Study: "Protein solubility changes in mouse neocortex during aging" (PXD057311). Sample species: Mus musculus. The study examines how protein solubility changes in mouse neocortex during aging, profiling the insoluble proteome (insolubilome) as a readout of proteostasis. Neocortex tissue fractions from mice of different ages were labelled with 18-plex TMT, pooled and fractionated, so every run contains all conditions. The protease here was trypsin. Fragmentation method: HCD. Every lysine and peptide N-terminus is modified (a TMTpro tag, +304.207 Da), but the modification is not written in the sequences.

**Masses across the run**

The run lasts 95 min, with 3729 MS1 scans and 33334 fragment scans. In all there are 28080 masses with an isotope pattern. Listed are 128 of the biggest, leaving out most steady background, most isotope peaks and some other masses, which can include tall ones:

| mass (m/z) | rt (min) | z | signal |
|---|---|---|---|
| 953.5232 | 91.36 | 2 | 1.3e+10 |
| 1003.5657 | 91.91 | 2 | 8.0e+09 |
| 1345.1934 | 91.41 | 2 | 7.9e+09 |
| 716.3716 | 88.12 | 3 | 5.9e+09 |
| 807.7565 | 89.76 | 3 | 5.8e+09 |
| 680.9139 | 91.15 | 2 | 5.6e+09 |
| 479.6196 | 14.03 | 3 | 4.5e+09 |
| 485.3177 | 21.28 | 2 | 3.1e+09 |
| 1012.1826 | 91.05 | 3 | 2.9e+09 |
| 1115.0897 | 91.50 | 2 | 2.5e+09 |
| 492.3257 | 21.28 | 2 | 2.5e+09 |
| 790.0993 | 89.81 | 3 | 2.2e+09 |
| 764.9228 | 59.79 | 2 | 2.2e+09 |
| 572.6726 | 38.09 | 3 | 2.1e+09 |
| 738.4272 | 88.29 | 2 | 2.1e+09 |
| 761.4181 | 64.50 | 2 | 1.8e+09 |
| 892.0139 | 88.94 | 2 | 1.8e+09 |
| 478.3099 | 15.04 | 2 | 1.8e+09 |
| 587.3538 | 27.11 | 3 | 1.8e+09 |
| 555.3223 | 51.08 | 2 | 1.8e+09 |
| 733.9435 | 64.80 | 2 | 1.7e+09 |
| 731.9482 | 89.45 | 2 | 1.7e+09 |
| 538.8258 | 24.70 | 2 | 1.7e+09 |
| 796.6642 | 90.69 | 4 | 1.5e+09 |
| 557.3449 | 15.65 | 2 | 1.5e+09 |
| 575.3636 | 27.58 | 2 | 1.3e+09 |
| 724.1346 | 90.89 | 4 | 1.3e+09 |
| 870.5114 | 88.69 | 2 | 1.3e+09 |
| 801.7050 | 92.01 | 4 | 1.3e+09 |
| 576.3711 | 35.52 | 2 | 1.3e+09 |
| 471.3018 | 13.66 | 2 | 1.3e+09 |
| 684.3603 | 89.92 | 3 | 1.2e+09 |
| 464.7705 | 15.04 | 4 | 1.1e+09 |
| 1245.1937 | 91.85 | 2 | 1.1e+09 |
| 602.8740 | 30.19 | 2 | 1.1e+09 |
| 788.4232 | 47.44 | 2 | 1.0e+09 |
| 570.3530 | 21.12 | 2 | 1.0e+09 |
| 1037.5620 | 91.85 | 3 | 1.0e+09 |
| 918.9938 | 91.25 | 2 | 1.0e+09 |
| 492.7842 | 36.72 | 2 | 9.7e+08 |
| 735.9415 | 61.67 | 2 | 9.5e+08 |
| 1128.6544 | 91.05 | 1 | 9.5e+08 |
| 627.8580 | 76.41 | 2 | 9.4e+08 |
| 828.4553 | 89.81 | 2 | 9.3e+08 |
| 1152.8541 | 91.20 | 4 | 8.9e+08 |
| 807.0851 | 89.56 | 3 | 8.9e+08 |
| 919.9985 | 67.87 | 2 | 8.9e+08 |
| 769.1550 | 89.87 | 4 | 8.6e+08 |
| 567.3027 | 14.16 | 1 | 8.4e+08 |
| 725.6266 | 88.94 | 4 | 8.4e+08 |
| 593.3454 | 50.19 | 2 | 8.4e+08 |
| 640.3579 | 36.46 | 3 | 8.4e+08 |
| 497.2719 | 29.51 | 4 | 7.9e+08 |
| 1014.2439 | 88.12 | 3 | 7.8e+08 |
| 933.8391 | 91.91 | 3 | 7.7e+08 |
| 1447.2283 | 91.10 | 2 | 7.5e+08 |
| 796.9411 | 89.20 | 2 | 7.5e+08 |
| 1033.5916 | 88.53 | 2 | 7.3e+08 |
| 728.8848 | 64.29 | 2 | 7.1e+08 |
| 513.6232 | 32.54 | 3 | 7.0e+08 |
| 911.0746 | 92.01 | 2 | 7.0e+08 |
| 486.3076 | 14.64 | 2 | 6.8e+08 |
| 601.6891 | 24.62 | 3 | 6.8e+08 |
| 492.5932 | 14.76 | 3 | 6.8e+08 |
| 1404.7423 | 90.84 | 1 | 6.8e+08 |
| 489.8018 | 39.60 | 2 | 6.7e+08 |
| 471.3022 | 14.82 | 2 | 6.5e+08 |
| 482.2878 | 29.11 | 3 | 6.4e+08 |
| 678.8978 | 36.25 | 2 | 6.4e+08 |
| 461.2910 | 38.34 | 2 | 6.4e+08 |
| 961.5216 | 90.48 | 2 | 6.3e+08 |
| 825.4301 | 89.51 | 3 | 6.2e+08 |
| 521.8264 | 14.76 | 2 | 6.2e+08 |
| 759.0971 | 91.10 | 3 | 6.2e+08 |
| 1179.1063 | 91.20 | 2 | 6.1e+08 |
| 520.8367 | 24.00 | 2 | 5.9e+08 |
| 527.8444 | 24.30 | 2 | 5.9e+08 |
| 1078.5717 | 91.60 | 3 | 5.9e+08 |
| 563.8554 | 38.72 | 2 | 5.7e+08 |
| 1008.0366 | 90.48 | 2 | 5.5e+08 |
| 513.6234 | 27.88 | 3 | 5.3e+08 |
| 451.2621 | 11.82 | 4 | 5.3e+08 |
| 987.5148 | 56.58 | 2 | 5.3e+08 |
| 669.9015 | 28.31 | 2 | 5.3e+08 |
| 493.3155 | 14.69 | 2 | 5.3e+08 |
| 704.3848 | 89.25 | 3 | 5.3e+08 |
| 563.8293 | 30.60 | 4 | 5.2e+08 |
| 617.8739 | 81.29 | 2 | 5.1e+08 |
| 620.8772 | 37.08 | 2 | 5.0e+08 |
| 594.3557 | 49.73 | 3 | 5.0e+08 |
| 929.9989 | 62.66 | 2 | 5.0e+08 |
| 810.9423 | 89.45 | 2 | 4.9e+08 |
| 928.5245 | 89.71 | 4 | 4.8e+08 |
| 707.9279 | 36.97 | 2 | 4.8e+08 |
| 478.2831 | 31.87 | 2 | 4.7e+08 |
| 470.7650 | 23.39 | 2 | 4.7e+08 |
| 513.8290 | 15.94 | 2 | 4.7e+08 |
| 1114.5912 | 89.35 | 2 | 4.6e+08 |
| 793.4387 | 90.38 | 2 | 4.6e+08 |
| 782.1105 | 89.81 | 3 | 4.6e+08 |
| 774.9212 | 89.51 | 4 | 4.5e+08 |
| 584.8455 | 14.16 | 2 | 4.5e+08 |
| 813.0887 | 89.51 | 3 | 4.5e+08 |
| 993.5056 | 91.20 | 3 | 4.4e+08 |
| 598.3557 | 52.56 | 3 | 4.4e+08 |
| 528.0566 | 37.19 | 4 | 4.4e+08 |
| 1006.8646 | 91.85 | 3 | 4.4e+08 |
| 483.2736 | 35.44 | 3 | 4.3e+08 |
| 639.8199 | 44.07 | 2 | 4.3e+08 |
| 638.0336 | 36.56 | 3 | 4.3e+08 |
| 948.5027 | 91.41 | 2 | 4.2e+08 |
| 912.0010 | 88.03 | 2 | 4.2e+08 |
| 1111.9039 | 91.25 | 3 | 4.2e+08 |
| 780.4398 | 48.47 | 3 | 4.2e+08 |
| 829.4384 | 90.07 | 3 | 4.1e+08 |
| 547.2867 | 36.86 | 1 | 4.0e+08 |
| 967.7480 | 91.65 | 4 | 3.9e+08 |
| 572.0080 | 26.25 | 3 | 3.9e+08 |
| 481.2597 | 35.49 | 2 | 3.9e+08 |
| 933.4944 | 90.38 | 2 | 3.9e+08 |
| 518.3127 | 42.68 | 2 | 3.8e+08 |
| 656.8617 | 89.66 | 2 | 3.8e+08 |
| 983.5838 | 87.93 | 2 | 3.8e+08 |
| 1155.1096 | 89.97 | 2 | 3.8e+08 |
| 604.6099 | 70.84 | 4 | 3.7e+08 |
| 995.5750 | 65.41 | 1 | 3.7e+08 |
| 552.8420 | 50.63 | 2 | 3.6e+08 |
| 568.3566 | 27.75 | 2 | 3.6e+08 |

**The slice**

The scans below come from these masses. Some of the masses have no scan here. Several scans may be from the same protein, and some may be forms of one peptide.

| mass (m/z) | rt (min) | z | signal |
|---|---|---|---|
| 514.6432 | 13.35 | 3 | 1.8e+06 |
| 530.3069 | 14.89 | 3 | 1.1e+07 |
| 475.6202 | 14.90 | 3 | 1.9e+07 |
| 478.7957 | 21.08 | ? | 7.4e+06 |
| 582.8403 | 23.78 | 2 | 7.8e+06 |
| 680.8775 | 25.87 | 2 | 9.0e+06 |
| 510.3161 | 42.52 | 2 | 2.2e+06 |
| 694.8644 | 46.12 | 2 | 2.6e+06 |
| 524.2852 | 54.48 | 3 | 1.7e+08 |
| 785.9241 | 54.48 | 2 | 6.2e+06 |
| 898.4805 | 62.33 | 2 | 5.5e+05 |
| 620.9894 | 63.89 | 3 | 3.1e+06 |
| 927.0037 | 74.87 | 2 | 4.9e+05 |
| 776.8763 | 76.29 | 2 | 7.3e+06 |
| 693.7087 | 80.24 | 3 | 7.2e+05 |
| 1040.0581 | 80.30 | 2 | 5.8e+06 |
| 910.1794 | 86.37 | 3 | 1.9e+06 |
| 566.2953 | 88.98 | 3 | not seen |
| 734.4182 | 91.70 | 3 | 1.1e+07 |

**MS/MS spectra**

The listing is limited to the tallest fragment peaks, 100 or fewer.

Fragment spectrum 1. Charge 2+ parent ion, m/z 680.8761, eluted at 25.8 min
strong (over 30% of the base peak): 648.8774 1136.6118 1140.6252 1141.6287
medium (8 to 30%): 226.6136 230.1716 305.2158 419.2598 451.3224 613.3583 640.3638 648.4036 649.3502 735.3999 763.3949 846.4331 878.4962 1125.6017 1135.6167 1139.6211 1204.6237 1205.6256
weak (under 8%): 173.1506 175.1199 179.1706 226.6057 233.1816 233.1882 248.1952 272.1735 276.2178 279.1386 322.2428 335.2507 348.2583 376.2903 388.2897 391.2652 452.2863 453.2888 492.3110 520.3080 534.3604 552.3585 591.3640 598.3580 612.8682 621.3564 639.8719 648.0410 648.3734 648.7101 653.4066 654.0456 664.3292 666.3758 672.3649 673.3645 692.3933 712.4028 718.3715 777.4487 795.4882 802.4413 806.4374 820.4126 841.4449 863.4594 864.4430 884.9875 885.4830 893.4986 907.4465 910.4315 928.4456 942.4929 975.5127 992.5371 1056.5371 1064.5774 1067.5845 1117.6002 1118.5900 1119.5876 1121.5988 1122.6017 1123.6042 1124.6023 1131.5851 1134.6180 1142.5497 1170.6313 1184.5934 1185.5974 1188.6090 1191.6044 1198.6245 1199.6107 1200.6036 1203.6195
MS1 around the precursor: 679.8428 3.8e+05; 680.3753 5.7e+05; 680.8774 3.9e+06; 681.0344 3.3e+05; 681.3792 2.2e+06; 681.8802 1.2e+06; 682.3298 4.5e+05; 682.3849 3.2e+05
Match: NGTGEM[+15.9949]K (0.50)
From: Ankyrin repeat domain-containing protein 31 (Ankrd31, A0A140LI88), if the peptide is right
Peak labels: y1 (451.3224) | y2 (598.3580) | y6 (942.4929) | b1 (419.2598) | b5 (763.3949) | b6 (910.4315) | y2-CH4SO (534.3604) | y6-CH4SO (878.4962) | b6-CH4SO (846.4331) | a1 (391.2652) | a5 (735.3999) | prec-CH4SO^2 (648.8774) | prec-NH3^2 (672.3649) | whole tag (305.2158)

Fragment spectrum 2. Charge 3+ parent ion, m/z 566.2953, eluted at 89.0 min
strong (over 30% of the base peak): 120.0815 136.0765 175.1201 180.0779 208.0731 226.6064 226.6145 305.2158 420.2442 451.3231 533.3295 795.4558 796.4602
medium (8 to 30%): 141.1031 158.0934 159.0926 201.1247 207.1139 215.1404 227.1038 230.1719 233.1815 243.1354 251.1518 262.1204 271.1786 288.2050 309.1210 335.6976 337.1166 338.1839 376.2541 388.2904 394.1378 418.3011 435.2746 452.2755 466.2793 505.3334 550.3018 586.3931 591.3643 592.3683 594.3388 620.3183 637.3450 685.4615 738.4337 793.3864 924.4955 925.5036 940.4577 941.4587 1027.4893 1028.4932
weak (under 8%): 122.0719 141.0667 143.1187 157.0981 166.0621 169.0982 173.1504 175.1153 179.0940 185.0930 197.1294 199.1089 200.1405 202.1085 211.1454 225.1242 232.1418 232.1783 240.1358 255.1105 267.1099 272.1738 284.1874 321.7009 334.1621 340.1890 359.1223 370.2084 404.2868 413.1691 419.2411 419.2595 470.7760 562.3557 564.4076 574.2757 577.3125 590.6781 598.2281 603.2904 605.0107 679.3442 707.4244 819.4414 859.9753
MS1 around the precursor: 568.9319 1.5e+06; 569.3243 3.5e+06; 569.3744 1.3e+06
Match: DLHSFNEDFLR (0.99)
From: N-alpha-acetyltransferase 16, NatA auxiliary subunit (Naa16, Q9DBB4)
Peak labels: y1 (175.1201) | y2 (288.2050) | y3 (435.2746) | y4 (550.3018) | y5 (679.3442) | y6 (793.3864) | y7 (940.4577) | y8 (1027.4893) | b1 (420.2442) | b2 (533.3295) | b3^2 (335.6976) | y1-NH3 (158.0934) | y2-NH3 (271.1786) | b4-H2O^2 (370.2084) | a2 (505.3334) | int. LHS (338.1839) | int. NED (359.1223) | Imm-F (120.0815) | whole tag (305.2158)

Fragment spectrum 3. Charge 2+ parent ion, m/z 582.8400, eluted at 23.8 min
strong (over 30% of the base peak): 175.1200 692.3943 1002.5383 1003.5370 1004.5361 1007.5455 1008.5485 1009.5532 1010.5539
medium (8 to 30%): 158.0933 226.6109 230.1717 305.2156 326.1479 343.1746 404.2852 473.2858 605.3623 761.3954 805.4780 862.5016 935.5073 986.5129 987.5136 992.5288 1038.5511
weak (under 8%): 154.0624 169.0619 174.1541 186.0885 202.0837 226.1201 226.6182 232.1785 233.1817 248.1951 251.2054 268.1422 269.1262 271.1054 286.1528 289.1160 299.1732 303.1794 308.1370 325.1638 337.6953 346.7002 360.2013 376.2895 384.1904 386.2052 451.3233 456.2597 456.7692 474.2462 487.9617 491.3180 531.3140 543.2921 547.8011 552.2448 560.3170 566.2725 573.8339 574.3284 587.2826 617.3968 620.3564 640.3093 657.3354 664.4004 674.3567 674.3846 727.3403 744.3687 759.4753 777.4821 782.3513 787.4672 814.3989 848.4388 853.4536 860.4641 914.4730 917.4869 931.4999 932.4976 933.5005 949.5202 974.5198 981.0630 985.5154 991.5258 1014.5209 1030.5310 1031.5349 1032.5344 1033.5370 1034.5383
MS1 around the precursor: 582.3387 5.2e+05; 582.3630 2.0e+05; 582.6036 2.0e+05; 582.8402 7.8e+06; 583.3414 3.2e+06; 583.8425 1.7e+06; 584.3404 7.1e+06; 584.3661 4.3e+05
Match: VSNSLGQR (0.99)
From: Nectin-3 (Nectin3, Q9JLB9)
Peak labels: y1 (175.1200) | y2 (303.1794) | y3 (360.2013) | y4 (473.2858) | y5 (560.3170) | y6 (674.3567) | y7 (761.3954) | b1 (404.2852) | b2 (491.3180) | b3 (605.3623) | b4 (692.3943) | b5 (805.4780) | b6 (862.5016) | y1-NH3 (158.0933) | y2-NH3 (286.1528) | y3-NH3 (343.1746) | y4-NH3 (456.2597) | y5-NH3 (543.2921) | y6-NH3 (657.3354) | y7-NH3 (744.3687) | b4-H2O (674.3846) | b5-H2O (787.4672) | a1 (376.2895) | a4 (664.4004) | a5 (777.4821) | prec-H2O^2 (573.8339) | prec-NH3^2 (574.3284) | int. SNS-H2O (271.1054) | int. SNS (289.1160) | int. LGQ (299.1732) | int. SLGQ (386.2052) | whole tag (305.2156)

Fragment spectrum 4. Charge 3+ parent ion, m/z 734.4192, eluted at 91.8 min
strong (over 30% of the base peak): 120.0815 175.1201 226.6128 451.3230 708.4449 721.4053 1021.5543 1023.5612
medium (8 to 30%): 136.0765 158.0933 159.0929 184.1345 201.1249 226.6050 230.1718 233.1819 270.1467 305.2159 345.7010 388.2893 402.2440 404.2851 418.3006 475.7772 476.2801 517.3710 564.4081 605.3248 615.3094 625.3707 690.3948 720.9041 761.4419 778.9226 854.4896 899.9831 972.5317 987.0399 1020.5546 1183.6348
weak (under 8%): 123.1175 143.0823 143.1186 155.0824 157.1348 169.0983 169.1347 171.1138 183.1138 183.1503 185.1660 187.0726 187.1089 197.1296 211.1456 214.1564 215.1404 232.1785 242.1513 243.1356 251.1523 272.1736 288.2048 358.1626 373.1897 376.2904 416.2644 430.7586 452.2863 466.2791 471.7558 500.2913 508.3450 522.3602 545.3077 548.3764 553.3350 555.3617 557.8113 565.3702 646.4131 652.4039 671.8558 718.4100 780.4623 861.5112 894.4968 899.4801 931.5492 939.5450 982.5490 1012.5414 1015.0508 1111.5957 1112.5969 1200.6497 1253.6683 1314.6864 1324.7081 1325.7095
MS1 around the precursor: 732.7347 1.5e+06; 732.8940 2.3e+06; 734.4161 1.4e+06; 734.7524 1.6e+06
Match: VLEDVAAAEQGLRELQR (0.99)
From: Death-associated protein kinase 3 (Dapk3, O54784)
Peak labels: y1 (175.1201) | y3 (416.2644) | y4 (545.3077) | y8^2 (500.2913) | y13^2 (720.9041) | y16^2 (899.4801) | b1 (404.2851) | b2 (517.3710) | b3 (646.4131) | b4 (761.4419) | b6 (931.5492) | y1-NH3 (158.0933) | y7-NH3 (854.4896) | y8-NH3 (982.5490) | y9-NH3 (1111.5957) | y11-NH3 (1253.6683) | y12-NH3 (1324.7081) | a1 (376.2904) | whole tag (305.2159) | y9-NH3 13C (1112.5969) | y12-NH3 13C (1325.7095)

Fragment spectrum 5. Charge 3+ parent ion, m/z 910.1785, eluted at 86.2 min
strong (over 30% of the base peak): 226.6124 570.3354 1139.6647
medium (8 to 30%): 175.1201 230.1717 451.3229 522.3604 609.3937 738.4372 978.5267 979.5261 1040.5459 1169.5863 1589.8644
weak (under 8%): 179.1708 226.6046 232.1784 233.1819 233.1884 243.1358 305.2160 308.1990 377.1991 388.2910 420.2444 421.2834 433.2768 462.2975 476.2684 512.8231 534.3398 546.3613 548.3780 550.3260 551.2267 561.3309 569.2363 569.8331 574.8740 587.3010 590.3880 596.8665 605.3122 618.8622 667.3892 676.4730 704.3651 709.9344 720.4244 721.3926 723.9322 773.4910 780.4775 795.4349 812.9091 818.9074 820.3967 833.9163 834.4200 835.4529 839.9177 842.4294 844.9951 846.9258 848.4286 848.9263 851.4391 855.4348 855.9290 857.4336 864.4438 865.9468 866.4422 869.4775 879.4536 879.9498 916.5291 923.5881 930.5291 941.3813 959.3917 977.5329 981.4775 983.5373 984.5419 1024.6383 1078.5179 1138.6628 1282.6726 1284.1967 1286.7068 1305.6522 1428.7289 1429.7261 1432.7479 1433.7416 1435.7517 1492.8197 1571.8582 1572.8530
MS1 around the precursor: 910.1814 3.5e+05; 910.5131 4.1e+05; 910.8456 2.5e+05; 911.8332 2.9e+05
Match: DAKTDPPIIEGNMESAK (0.99)
From: Contactin-1 (Cntn1, P12960)
Peak labels: y1 (451.3229) | y2 (522.3604) | y3 (609.3937) | y4 (738.4372) | y5 (869.4775) | y7 (1040.5459) | y8 (1169.5863) | y9 (1282.6726) | y11 (1492.8197) | y12 (1589.8644) | y12^2 (795.4349) | b1 (420.2444) | b3 (923.5881) | b3^2 (462.2975) | b4 (1024.6383) | b4^2 (512.8231) | b5 (1139.6647) | b5^2 (570.3354) | b6^2 (618.8622) | b7^2 (667.3892) | b8^2 (723.9322) | b9^2 (780.4775) | b10^2 (844.9951) | b12^2 (930.5291) | y4-H2O (720.4244) | y12-H2O (1571.8582) | b5-H2O^2 (561.3309) | int. IE (243.1358) | int. PPI (308.1990) | int. PPII (421.2834) | int. PPIIE (550.3260) | whole tag (305.2160) | y12-H2O 13C (1572.8530)

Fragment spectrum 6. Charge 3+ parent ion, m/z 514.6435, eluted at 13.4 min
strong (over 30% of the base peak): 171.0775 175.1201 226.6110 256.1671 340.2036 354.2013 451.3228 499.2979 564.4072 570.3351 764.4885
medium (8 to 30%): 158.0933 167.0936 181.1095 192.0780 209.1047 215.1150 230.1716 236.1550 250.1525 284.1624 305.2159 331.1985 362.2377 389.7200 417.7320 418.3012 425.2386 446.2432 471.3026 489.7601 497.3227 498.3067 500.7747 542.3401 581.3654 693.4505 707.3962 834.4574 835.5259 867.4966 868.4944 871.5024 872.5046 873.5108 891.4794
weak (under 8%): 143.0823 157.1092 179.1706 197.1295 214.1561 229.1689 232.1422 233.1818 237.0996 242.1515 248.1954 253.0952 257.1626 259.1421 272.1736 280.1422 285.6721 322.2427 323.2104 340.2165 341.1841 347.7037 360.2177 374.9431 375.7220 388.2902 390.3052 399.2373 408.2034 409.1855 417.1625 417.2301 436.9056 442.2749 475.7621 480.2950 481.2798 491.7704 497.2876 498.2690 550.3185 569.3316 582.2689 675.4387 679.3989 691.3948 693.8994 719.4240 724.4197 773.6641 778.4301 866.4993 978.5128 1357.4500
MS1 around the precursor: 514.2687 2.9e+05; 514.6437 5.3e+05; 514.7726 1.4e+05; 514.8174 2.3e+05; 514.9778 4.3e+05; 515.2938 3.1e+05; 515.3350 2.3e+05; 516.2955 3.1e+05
Match: GHAHAAEIK (0.99)
From: Triple functional domain protein (Trio, Q0KL02)
Peak labels: y1 (451.3228) | y2 (564.4072) | y3 (693.4505) | y4 (764.4885) | y5 (835.5259) | b1 (362.2377) | b2 (499.2979) | b2^2 (250.1525) | b3 (570.3351) | b3^2 (285.6721) | b4 (707.3962) | b4^2 (354.2013) | b5 (778.4301) | b5^2 (389.7200) | b6^2 (425.2386) | b7 (978.5128) | b7^2 (489.7601) | y3-H2O (675.4387) | a2 (471.3026) | a3 (542.3401) | a4 (679.3989) | int. AHA (280.1422) | int. HAAE (409.1855) | whole tag (305.2159)

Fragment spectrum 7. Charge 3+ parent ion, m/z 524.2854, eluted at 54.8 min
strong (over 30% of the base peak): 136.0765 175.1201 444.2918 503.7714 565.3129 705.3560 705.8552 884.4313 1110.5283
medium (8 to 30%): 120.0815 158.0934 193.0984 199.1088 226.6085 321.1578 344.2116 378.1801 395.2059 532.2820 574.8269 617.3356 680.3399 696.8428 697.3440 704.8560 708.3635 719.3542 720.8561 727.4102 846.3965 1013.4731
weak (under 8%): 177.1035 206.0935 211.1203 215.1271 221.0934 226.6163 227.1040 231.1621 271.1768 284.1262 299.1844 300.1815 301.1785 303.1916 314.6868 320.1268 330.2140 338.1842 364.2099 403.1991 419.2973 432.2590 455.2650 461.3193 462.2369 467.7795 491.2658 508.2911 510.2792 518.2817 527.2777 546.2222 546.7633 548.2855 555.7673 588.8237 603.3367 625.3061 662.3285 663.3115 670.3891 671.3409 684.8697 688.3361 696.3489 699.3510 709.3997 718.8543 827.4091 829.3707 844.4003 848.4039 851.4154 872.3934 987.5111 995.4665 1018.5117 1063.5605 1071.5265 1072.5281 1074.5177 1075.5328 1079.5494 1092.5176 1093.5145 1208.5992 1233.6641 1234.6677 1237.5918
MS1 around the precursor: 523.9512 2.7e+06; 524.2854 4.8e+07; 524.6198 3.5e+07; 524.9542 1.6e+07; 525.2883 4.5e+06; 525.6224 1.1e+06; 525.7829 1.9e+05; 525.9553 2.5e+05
Match: RPEGFDGLGYR (0.99)
From: Mitochondrial outer membrane protein SLC25A46 (Slc25a46, Q9CQS4)
Peak labels: y1 (175.1201) | y2 (338.1842) | y3 (395.2059) | y4 (508.2911) | y5 (565.3129) | y6 (680.3399) | y7 (827.4091) | y8 (884.4313) | y9 (1013.4731) | y10 (1110.5283) | y10^2 (555.7673) | b1 (461.3193) | b1^2 (231.1621) | b3^2 (344.2116) | b6^2 (503.7714) | b7 (1063.5605) | b7^2 (532.2820) | b8^2 (588.8237) | b9 (1233.6641) | b9^2 (617.3356) | y1-NH3 (158.0934) | y2-NH3 (321.1578) | y3-NH3 (378.1801) | y4-NH3 (491.2658) | y5-NH3 (548.2855) | y6-H2O (662.3285) | y6-NH3 (663.3115) | y9-H2O (995.4665) | y10-H2O (1092.5176) | y10-H2O^2 (546.7633) | b2-NH3^2 (271.1768) | b3-NH3 (670.3891) | b4-NH3 (727.4102) | b4-NH3^2 (364.2099) | prec-H2O^3 (518.2817) | int. GY-CO (193.0984) | int. PE-CO (199.1088) | int. GY (221.0934) | int. PE (227.1040) | int. PEG (284.1262) | int. GFD (320.1268) | int. PEGFD (546.2222) | Imm-F (120.0815) | Imm-Y (136.0765) | y10-H2O 13C (1093.5145) | b9 13C (1234.6677)

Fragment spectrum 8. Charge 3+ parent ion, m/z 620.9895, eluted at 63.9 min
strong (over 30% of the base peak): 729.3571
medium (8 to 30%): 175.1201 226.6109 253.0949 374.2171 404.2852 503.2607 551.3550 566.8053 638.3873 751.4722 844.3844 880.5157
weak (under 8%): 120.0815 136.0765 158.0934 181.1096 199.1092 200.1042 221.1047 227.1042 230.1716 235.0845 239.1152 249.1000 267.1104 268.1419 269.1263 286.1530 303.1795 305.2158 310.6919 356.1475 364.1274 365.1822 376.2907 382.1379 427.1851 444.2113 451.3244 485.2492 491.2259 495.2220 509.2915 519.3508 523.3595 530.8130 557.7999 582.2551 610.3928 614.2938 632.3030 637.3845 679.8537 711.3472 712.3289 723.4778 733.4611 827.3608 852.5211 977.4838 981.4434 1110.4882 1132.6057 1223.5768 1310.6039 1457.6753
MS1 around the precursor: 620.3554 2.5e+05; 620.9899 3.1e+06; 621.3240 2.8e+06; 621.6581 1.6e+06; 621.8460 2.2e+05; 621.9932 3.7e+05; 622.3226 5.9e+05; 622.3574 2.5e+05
Match: VFSLEHDPEEAQR (0.99)
From: PH domain leucine-rich repeat-containing protein phosphatase 2 (Phlpp2, Q8BXA7)
Peak labels: y1 (175.1201) | y2 (303.1795) | y3 (374.2171) | y4 (503.2607) | y5 (632.3030) | y6 (729.3571) | y6^2 (365.1822) | y7 (844.3844) | y8 (981.4434) | y8^2 (491.2259) | y9 (1110.4882) | y10 (1223.5768) | y11 (1310.6039) | y12 (1457.6753) | b1 (404.2852) | b2 (551.3550) | b3 (638.3873) | b4 (751.4722) | b5 (880.5157) | b6^2 (509.2915) | b7 (1132.6057) | b7^2 (566.8053) | b9^2 (679.8537) | y1-NH3 (158.0934) | y2-NH3 (286.1530) | y4-H2O (485.2492) | y5-H2O (614.2938) | y6-H2O (711.3472) | y6-NH3 (712.3289) | y7-NH3 (827.3608) | b4-H2O (733.4611) | b7-H2O^2 (557.7999) | a1 (376.2907) | a2 (523.3595) | a3 (610.3928) | a4 (723.4778) | a5 (852.5211) | int. PE-CO (199.1092) | int. AQ (200.1042) | int. PE (227.1042) | int. EH-CO (239.1152) | int. EH-H2O (249.1000) | int. HD (253.0949) | int. EH (267.1104) | int. PEE (356.1475) | int. EHD-H2O (364.1274) | int. EHD (382.1379) | int. PEEA (427.1851) | int. LEHD (495.2220) | Imm-F (120.0815) | whole tag (305.2158)

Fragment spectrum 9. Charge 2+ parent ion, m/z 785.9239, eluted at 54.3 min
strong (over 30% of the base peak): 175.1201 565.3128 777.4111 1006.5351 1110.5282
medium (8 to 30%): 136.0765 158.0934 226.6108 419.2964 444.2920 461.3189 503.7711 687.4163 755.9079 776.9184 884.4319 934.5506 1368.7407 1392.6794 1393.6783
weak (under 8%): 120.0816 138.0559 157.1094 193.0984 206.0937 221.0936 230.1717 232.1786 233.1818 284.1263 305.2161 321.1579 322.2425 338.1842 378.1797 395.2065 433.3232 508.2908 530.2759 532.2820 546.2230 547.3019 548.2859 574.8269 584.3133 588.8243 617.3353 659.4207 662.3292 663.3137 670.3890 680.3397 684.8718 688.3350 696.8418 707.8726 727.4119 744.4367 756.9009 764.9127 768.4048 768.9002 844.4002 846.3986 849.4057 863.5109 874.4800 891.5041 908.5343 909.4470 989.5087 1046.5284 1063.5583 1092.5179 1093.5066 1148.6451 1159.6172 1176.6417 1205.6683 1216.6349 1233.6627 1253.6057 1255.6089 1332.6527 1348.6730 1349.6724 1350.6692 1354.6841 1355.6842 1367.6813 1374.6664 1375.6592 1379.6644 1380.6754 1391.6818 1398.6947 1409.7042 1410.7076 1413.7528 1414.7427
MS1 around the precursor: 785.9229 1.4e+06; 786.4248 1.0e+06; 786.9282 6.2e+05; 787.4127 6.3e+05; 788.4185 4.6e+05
The same neutral mass as scan 7, in a different charge state and at about the same time. Shared peaks include scan 7's y1, y2, y3, y4, y5, y6, y8 and y10.
Match: RPEGFDGLGYR (0.99)
From: Mitochondrial outer membrane protein SLC25A46 (Slc25a46, Q9CQS4)
Peak labels: y1 (175.1201) | y2 (338.1842) | y3 (395.2065) | y4 (508.2908) | y5 (565.3128) | y6 (680.3397) | y8 (884.4319) | y10 (1110.5282) | b1 (461.3189) | b3 (687.4163) | b4 (744.4367) | b5 (891.5041) | b6 (1006.5351) | b6^2 (503.7711) | b7 (1063.5583) | b7^2 (532.2820) | b8 (1176.6417) | b8^2 (588.8243) | b9 (1233.6627) | b9^2 (617.3353) | y1-H2O (157.1094) | y1-NH3 (158.0934) | y2-NH3 (321.1579) | y3-NH3 (378.1797) | y5-NH3 (548.2859) | y6-H2O (662.3292) | y6-NH3 (663.3137) | y10-H2O (1092.5179) | y10-NH3 (1093.5066) | b3-NH3 (670.3890) | b4-NH3 (727.4119) | b5-NH3 (874.4800) | b6-NH3 (989.5087) | b7-NH3 (1046.5284) | b8-NH3 (1159.6172) | b9-NH3 (1216.6349) | a1 (433.3232) | a3 (659.4207) | a5 (863.5109) | a8 (1148.6451) | a9 (1205.6683) | prec-H2O^2 (776.9184) | prec-NH3^2 (777.4111) | int. GY-CO (193.0984) | int. GY (221.0936) | int. PEG (284.1263) | int. PEGFD (546.2230) | Imm-F (120.0816) | Imm-Y (136.0765) | whole tag (305.2161)

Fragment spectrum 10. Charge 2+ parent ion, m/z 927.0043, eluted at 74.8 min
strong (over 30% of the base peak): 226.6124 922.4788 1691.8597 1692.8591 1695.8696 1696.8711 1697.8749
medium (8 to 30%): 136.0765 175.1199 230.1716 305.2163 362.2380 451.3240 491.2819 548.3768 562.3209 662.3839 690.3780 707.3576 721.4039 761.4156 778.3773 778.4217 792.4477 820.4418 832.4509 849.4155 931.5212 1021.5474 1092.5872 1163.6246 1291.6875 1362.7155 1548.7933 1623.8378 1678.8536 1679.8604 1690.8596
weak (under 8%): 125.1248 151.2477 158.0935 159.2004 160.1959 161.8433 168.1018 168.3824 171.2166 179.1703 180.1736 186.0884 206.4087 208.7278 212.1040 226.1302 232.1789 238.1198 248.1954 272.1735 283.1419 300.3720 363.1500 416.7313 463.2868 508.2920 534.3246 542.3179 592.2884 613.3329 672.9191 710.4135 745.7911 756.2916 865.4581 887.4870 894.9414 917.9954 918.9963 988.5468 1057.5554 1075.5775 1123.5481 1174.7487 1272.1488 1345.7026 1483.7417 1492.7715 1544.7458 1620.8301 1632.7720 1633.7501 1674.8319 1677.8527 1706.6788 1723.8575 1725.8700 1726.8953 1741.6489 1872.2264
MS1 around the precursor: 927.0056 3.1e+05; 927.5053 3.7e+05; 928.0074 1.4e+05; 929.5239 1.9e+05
Match: GEAQAAVGSGGGVSVFR (0.99)
From: Kelch repeat and BTB domain-containing protein 11 (Kbtbd11, Q8BNW9)
Peak labels: y1 (175.1199) | y4 (508.2920) | y7 (721.4039) | y8 (778.4217) | y9 (865.4581) | y10 (922.4788) | y11 (1021.5474) | y12 (1092.5872) | y13 (1163.6246) | y14 (1291.6875) | y15 (1362.7155) | b1 (362.2380) | b2 (491.2819) | b3 (562.3209) | b4 (690.3780) | b5 (761.4156) | b6 (832.4509) | b7 (931.5212) | b8 (988.5468) | b9 (1075.5775) | b13 (1345.7026) | y1-NH3 (158.0935) | a2 (463.2868) | a3 (534.3246) | a4 (662.3839) | prec-H2O^2 (917.9954) | whole tag (305.2163)

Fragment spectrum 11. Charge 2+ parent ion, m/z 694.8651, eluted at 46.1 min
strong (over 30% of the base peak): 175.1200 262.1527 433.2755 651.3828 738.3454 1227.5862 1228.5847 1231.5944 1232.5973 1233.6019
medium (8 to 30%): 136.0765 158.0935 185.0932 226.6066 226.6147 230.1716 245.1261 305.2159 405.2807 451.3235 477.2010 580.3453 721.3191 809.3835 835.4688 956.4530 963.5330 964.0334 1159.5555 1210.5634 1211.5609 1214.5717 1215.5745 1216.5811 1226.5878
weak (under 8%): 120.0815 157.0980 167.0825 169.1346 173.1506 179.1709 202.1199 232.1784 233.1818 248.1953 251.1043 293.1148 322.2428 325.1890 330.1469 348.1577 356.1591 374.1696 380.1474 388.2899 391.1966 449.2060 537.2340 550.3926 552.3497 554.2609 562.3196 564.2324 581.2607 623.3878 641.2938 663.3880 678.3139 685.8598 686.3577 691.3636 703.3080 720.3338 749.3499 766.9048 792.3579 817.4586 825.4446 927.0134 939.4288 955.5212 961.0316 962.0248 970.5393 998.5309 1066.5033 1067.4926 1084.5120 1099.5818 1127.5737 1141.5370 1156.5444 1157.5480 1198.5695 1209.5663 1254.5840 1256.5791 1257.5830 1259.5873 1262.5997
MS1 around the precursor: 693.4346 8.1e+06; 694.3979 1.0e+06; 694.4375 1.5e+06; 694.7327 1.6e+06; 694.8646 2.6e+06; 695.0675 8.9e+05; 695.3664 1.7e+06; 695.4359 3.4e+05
Match: QFAPSYESR (0.99)
From: SLIT and NTRK-like protein 2 (Slitrk2, Q810C0)
Peak labels: y1 (175.1200) | y2 (262.1527) | y3 (391.1966) | y4 (554.2609) | y5 (641.2938) | y6 (738.3454) | y7 (809.3835) | y8 (956.4530) | b1 (433.2755) | b2 (580.3453) | b3 (651.3828) | b5 (835.4688) | b6 (998.5309) | b7 (1127.5737) | y1-NH3 (158.0935) | y2-NH3 (245.1261) | y3-NH3 (374.1696) | y4-NH3 (537.2340) | y6-H2O (720.3338) | y6-NH3 (721.3191) | y7-NH3 (792.3579) | y8-NH3 (939.4288) | b5-H2O (817.4586) | a1 (405.2807) | a2 (552.3497) | a3 (623.3878) | a6 (970.5393) | a7 (1099.5818) | prec-H2O^2 (685.8598) | prec-NH3^2 (686.3577) | int. PSY-H2O (330.1469) | int. PSY (348.1577) | int. SYE (380.1474) | int. PSYE (477.2010) | int. PSYES (564.2324) | Imm-F (120.0815) | Imm-Y (136.0765) | whole tag (305.2159)

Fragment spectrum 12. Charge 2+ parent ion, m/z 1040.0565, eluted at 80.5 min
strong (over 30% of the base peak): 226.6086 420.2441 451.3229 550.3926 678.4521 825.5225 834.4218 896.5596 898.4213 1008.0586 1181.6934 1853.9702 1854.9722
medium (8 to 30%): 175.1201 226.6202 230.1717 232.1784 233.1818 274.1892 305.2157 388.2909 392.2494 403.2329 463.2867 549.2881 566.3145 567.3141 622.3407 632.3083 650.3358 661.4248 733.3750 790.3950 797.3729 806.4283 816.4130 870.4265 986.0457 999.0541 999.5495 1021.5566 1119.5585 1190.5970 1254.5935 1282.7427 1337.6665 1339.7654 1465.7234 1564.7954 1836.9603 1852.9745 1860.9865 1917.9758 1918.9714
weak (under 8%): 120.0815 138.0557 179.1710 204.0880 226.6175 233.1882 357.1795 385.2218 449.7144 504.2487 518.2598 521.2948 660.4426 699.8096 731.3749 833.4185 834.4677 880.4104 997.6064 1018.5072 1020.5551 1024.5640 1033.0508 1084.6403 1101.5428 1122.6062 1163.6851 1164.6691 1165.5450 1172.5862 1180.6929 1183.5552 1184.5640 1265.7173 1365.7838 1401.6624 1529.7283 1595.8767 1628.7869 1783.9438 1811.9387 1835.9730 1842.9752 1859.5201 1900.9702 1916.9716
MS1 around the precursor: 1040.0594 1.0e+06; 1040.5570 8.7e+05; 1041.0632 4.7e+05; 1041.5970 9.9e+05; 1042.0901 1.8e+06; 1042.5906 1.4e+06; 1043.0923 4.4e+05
Match: DETM[+15.9949]TPSTAFQVK (0.99)
From: Contactin-1 (Cntn1, P12960)
Peak labels: y1 (451.3229) | y2 (550.3926) | y3 (678.4521) | y4 (825.5225) | y5 (896.5596) | y6 (997.6064) | y7 (1084.6403) | y8 (1181.6934) | y9 (1282.7427) | b1 (420.2441) | b2 (549.2881) | b3 (650.3358) | b4 (797.3729) | b5 (898.4213) | b8 (1183.5552) | b9 (1254.5935) | b10 (1401.6624) | b11 (1529.7283) | b12 (1628.7869) | y3-H2O (660.4426) | y3-NH3 (661.4248) | y8-H2O (1163.6851) | y8-NH3 (1164.6691) | y9-NH3 (1265.7173) | y10-CH4SO (1365.7838) | y12-CH4SO (1595.8767) | b4-CH4SO (733.3750) | b5-CH4SO (834.4218) | b5-H2O (880.4104) | b7-CH4SO (1018.5072) | b8-CH4SO (1119.5585) | b8-H2O (1165.5450) | b9-CH4SO (1190.5970) | b10-CH4SO (1337.6665) | b11-CH4SO (1465.7234) | b12-CH4SO (1564.7954) | a1 (392.2494) | a2 (521.2948) | a3 (622.3407) | a5 (870.4265) | prec-CH4SO^2 (1008.0586) | int. PSTA (357.1795) | int. PSTAF (504.2487) | int. PSTAFQ (632.3083) | Imm-F (120.0815) | whole tag (305.2157) | b8 13C (1184.5640)

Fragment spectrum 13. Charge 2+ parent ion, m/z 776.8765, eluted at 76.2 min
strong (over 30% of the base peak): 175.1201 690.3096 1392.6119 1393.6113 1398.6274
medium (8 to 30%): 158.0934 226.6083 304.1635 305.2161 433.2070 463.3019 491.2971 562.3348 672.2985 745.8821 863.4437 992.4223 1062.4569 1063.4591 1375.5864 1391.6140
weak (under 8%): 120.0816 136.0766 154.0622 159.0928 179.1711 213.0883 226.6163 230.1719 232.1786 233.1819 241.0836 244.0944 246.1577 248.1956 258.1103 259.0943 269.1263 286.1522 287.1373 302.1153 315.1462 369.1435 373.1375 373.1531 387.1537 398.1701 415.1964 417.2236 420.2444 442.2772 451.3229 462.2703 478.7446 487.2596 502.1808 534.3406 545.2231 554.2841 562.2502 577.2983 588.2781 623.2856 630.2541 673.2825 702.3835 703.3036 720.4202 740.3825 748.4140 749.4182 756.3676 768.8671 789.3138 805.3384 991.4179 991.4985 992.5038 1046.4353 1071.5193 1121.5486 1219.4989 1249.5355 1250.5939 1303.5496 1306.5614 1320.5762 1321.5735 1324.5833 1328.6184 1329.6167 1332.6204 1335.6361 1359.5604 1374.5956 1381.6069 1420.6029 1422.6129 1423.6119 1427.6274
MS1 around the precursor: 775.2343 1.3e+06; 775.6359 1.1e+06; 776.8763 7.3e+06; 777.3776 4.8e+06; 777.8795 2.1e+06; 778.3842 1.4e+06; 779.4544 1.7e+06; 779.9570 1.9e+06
Match: WAWDQEEER (0.99)
From: MKIAA0858 protein (Lmo7, Q6ZQ32)
Peak labels: y1 (175.1201) | y2 (304.1635) | y3 (433.2070) | y4 (562.2502) | y5 (690.3096) | y6 (805.3384) | y7 (991.4179) | y8 (1062.4569) | b1 (491.2971) | b2 (562.3348) | b3 (748.4140) | b4 (863.4437) | b5 (991.4985) | y1-NH3 (158.0934) | y2-H2O (286.1522) | y2-NH3 (287.1373) | y3-H2O (415.1964) | y4-NH3 (545.2231) | y5-H2O (672.2985) | y5-NH3 (673.2825) | a1 (463.3019) | a2 (534.3406) | a3 (720.4202) | int. QEE-H2O (369.1435) | int. DQE (373.1375) | int. AWD (373.1531) | int. QEE (387.1537) | int. DQEE (502.1808) | Imm-W (159.0928) | whole tag (305.2161)

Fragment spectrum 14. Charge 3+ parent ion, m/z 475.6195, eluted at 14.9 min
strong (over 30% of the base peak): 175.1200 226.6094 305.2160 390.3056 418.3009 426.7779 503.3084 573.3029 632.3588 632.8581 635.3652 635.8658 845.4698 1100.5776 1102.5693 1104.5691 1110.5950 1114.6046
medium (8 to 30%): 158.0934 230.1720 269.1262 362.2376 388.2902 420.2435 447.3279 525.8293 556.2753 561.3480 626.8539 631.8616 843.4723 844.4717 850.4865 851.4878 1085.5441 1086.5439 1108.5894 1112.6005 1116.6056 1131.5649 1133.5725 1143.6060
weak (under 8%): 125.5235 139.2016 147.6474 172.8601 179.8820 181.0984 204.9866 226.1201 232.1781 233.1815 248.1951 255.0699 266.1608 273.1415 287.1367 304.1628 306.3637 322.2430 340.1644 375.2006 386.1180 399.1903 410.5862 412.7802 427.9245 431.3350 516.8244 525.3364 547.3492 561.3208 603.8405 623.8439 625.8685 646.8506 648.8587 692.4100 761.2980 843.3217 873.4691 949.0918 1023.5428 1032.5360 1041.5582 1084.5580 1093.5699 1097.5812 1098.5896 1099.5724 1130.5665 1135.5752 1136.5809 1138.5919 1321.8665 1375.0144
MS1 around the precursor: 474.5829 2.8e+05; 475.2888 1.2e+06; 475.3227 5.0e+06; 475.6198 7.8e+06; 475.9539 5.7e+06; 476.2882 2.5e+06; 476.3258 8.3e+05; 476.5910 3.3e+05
Match: DKPTAER (0.98)
From: Cytohesin-3 (Cyth3, O08967)
Peak labels: y1 (175.1200) | y2 (304.1628) | y3 (375.2006) | y5 (573.3029) | y6^2 (503.3084) | b1 (420.2435) | b2^2 (426.7779) | b4^2 (525.8293) | b5^2 (561.3480) | b6^2 (625.8685) | y1-NH3 (158.0934) | y2-NH3 (287.1367) | y5-NH3 (556.2753) | b4-H2O^2 (516.8244) | whole tag (305.2160)

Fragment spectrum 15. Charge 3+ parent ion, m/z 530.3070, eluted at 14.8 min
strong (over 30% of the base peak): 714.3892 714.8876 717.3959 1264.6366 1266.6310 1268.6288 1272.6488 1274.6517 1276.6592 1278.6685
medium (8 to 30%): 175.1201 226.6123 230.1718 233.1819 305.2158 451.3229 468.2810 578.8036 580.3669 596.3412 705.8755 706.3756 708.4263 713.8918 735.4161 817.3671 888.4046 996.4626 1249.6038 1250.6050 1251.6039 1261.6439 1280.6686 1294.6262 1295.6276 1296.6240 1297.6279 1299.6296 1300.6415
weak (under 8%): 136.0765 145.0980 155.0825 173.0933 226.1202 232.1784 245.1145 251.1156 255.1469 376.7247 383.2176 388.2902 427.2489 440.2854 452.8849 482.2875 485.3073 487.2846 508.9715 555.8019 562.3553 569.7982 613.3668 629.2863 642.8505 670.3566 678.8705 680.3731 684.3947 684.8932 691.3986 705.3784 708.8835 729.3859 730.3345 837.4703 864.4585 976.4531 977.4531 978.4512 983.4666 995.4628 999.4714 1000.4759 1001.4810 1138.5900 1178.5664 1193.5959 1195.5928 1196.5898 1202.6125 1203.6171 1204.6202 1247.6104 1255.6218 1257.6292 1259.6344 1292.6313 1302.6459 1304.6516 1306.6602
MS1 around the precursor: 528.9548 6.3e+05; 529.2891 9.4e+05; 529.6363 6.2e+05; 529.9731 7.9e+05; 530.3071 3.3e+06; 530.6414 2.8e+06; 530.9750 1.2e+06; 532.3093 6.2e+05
Match: YQREQEK (0.90)
From: MKIAA0858 protein (Lmo7, Q6ZQ32)
Peak labels: y1 (451.3229) | y2 (580.3669) | y3 (708.4263) | y4 (837.4703) | b1 (468.2810) | b2 (596.3412) | b3^2 (376.7247) | b6 (1138.5900) | b6^2 (569.7982) | y2-H2O (562.3553) | y3-NH3 (691.3986) | b3-NH3 (735.4161) | b4-NH3 (864.4585) | a1 (440.2854) | Imm-Y (136.0765) | whole tag (305.2158)

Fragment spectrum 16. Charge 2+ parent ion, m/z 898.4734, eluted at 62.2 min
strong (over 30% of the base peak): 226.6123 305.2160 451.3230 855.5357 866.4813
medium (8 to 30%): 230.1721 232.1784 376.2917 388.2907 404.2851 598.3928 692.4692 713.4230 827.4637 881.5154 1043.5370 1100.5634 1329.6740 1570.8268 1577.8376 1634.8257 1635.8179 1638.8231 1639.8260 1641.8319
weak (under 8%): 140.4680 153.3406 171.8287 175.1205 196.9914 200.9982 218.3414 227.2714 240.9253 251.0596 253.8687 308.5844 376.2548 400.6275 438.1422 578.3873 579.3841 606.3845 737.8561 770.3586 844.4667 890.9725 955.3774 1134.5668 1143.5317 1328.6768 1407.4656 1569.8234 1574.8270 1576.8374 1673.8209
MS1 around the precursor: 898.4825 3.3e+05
Match: VTTM[+15.9949]SENDFK (0.80)
From: Junctional adhesion molecule B (Jam2, Q9JI59), if the peptide is right
Peak labels: y1 (451.3230) | y2 (598.3928) | y3 (713.4230) | y4 (827.4637) | y6 (1043.5370) | b1 (404.2851) | b3 (606.3845) | y9-CH4SO (1328.6768) | b8-CH4SO (1134.5668) | a1 (376.2917) | a3 (578.3873) | prec-CH4SO^2 (866.4813) | whole tag (305.2160)

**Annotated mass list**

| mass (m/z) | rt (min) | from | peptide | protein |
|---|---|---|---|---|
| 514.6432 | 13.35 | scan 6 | GHAHAAEIK | Trio |
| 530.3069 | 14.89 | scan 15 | YQREQEK | Lmo7 |
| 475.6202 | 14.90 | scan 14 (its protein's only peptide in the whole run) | DKPTAER | Cyth3 (rests on one peptide) |
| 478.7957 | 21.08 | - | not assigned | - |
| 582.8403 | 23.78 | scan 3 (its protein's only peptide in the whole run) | VSNSLGQR | Nectin3 (rests on one peptide) |
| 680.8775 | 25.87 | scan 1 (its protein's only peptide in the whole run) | NGTGEM[+15.9949]K (only a guess) | Ankrd31, if the peptide is right (rests on one peptide) |
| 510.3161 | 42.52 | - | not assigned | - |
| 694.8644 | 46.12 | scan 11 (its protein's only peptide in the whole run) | QFAPSYESR | Slitrk2 (rests on one peptide) |
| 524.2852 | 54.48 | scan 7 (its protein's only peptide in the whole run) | RPEGFDGLGYR | Slc25a46 (rests on one peptide) |
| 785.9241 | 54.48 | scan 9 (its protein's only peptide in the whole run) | RPEGFDGLGYR | Slc25a46 (rests on one peptide) |
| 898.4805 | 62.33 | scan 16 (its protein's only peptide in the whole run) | VTTM[+15.9949]SENDFK (uncertain) | Jam2, if the peptide is right (rests on one peptide) |
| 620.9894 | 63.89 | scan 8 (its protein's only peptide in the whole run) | VFSLEHDPEEAQR | Phlpp2 (rests on one peptide) |
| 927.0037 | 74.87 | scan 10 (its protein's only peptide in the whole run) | GEAQAAVGSGGGVSVFR | Kbtbd11 (rests on one peptide) |
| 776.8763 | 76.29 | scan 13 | WAWDQEEER | Lmo7 |
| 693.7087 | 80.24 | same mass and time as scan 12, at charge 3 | DETM[+15.9949]TPSTAFQVK | Cntn1 |
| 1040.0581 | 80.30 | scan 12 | DETM[+15.9949]TPSTAFQVK | Cntn1 |
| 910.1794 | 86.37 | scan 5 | DAKTDPPIIEGNMESAK | Cntn1 |
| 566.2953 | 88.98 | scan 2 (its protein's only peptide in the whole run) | DLHSFNEDFLR | Naa16 (rests on one peptide) |
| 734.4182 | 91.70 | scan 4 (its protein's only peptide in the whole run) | VLEDVAAAEQGLRELQR | Dapk3 (rests on one peptide) |

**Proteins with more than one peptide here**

- Scans 5 and 12: 2 peptides of Contactin-1 (Cntn1, P12960). These scans cover residues 653-669 and 773-785 of its 1020 residues.
- Scans 13 and 15: 2 peptides of MKIAA0858 protein (Lmo7, Q6ZQ32). These scans cover residues 1156-1164 and 1182-1188 of its 1625 residues.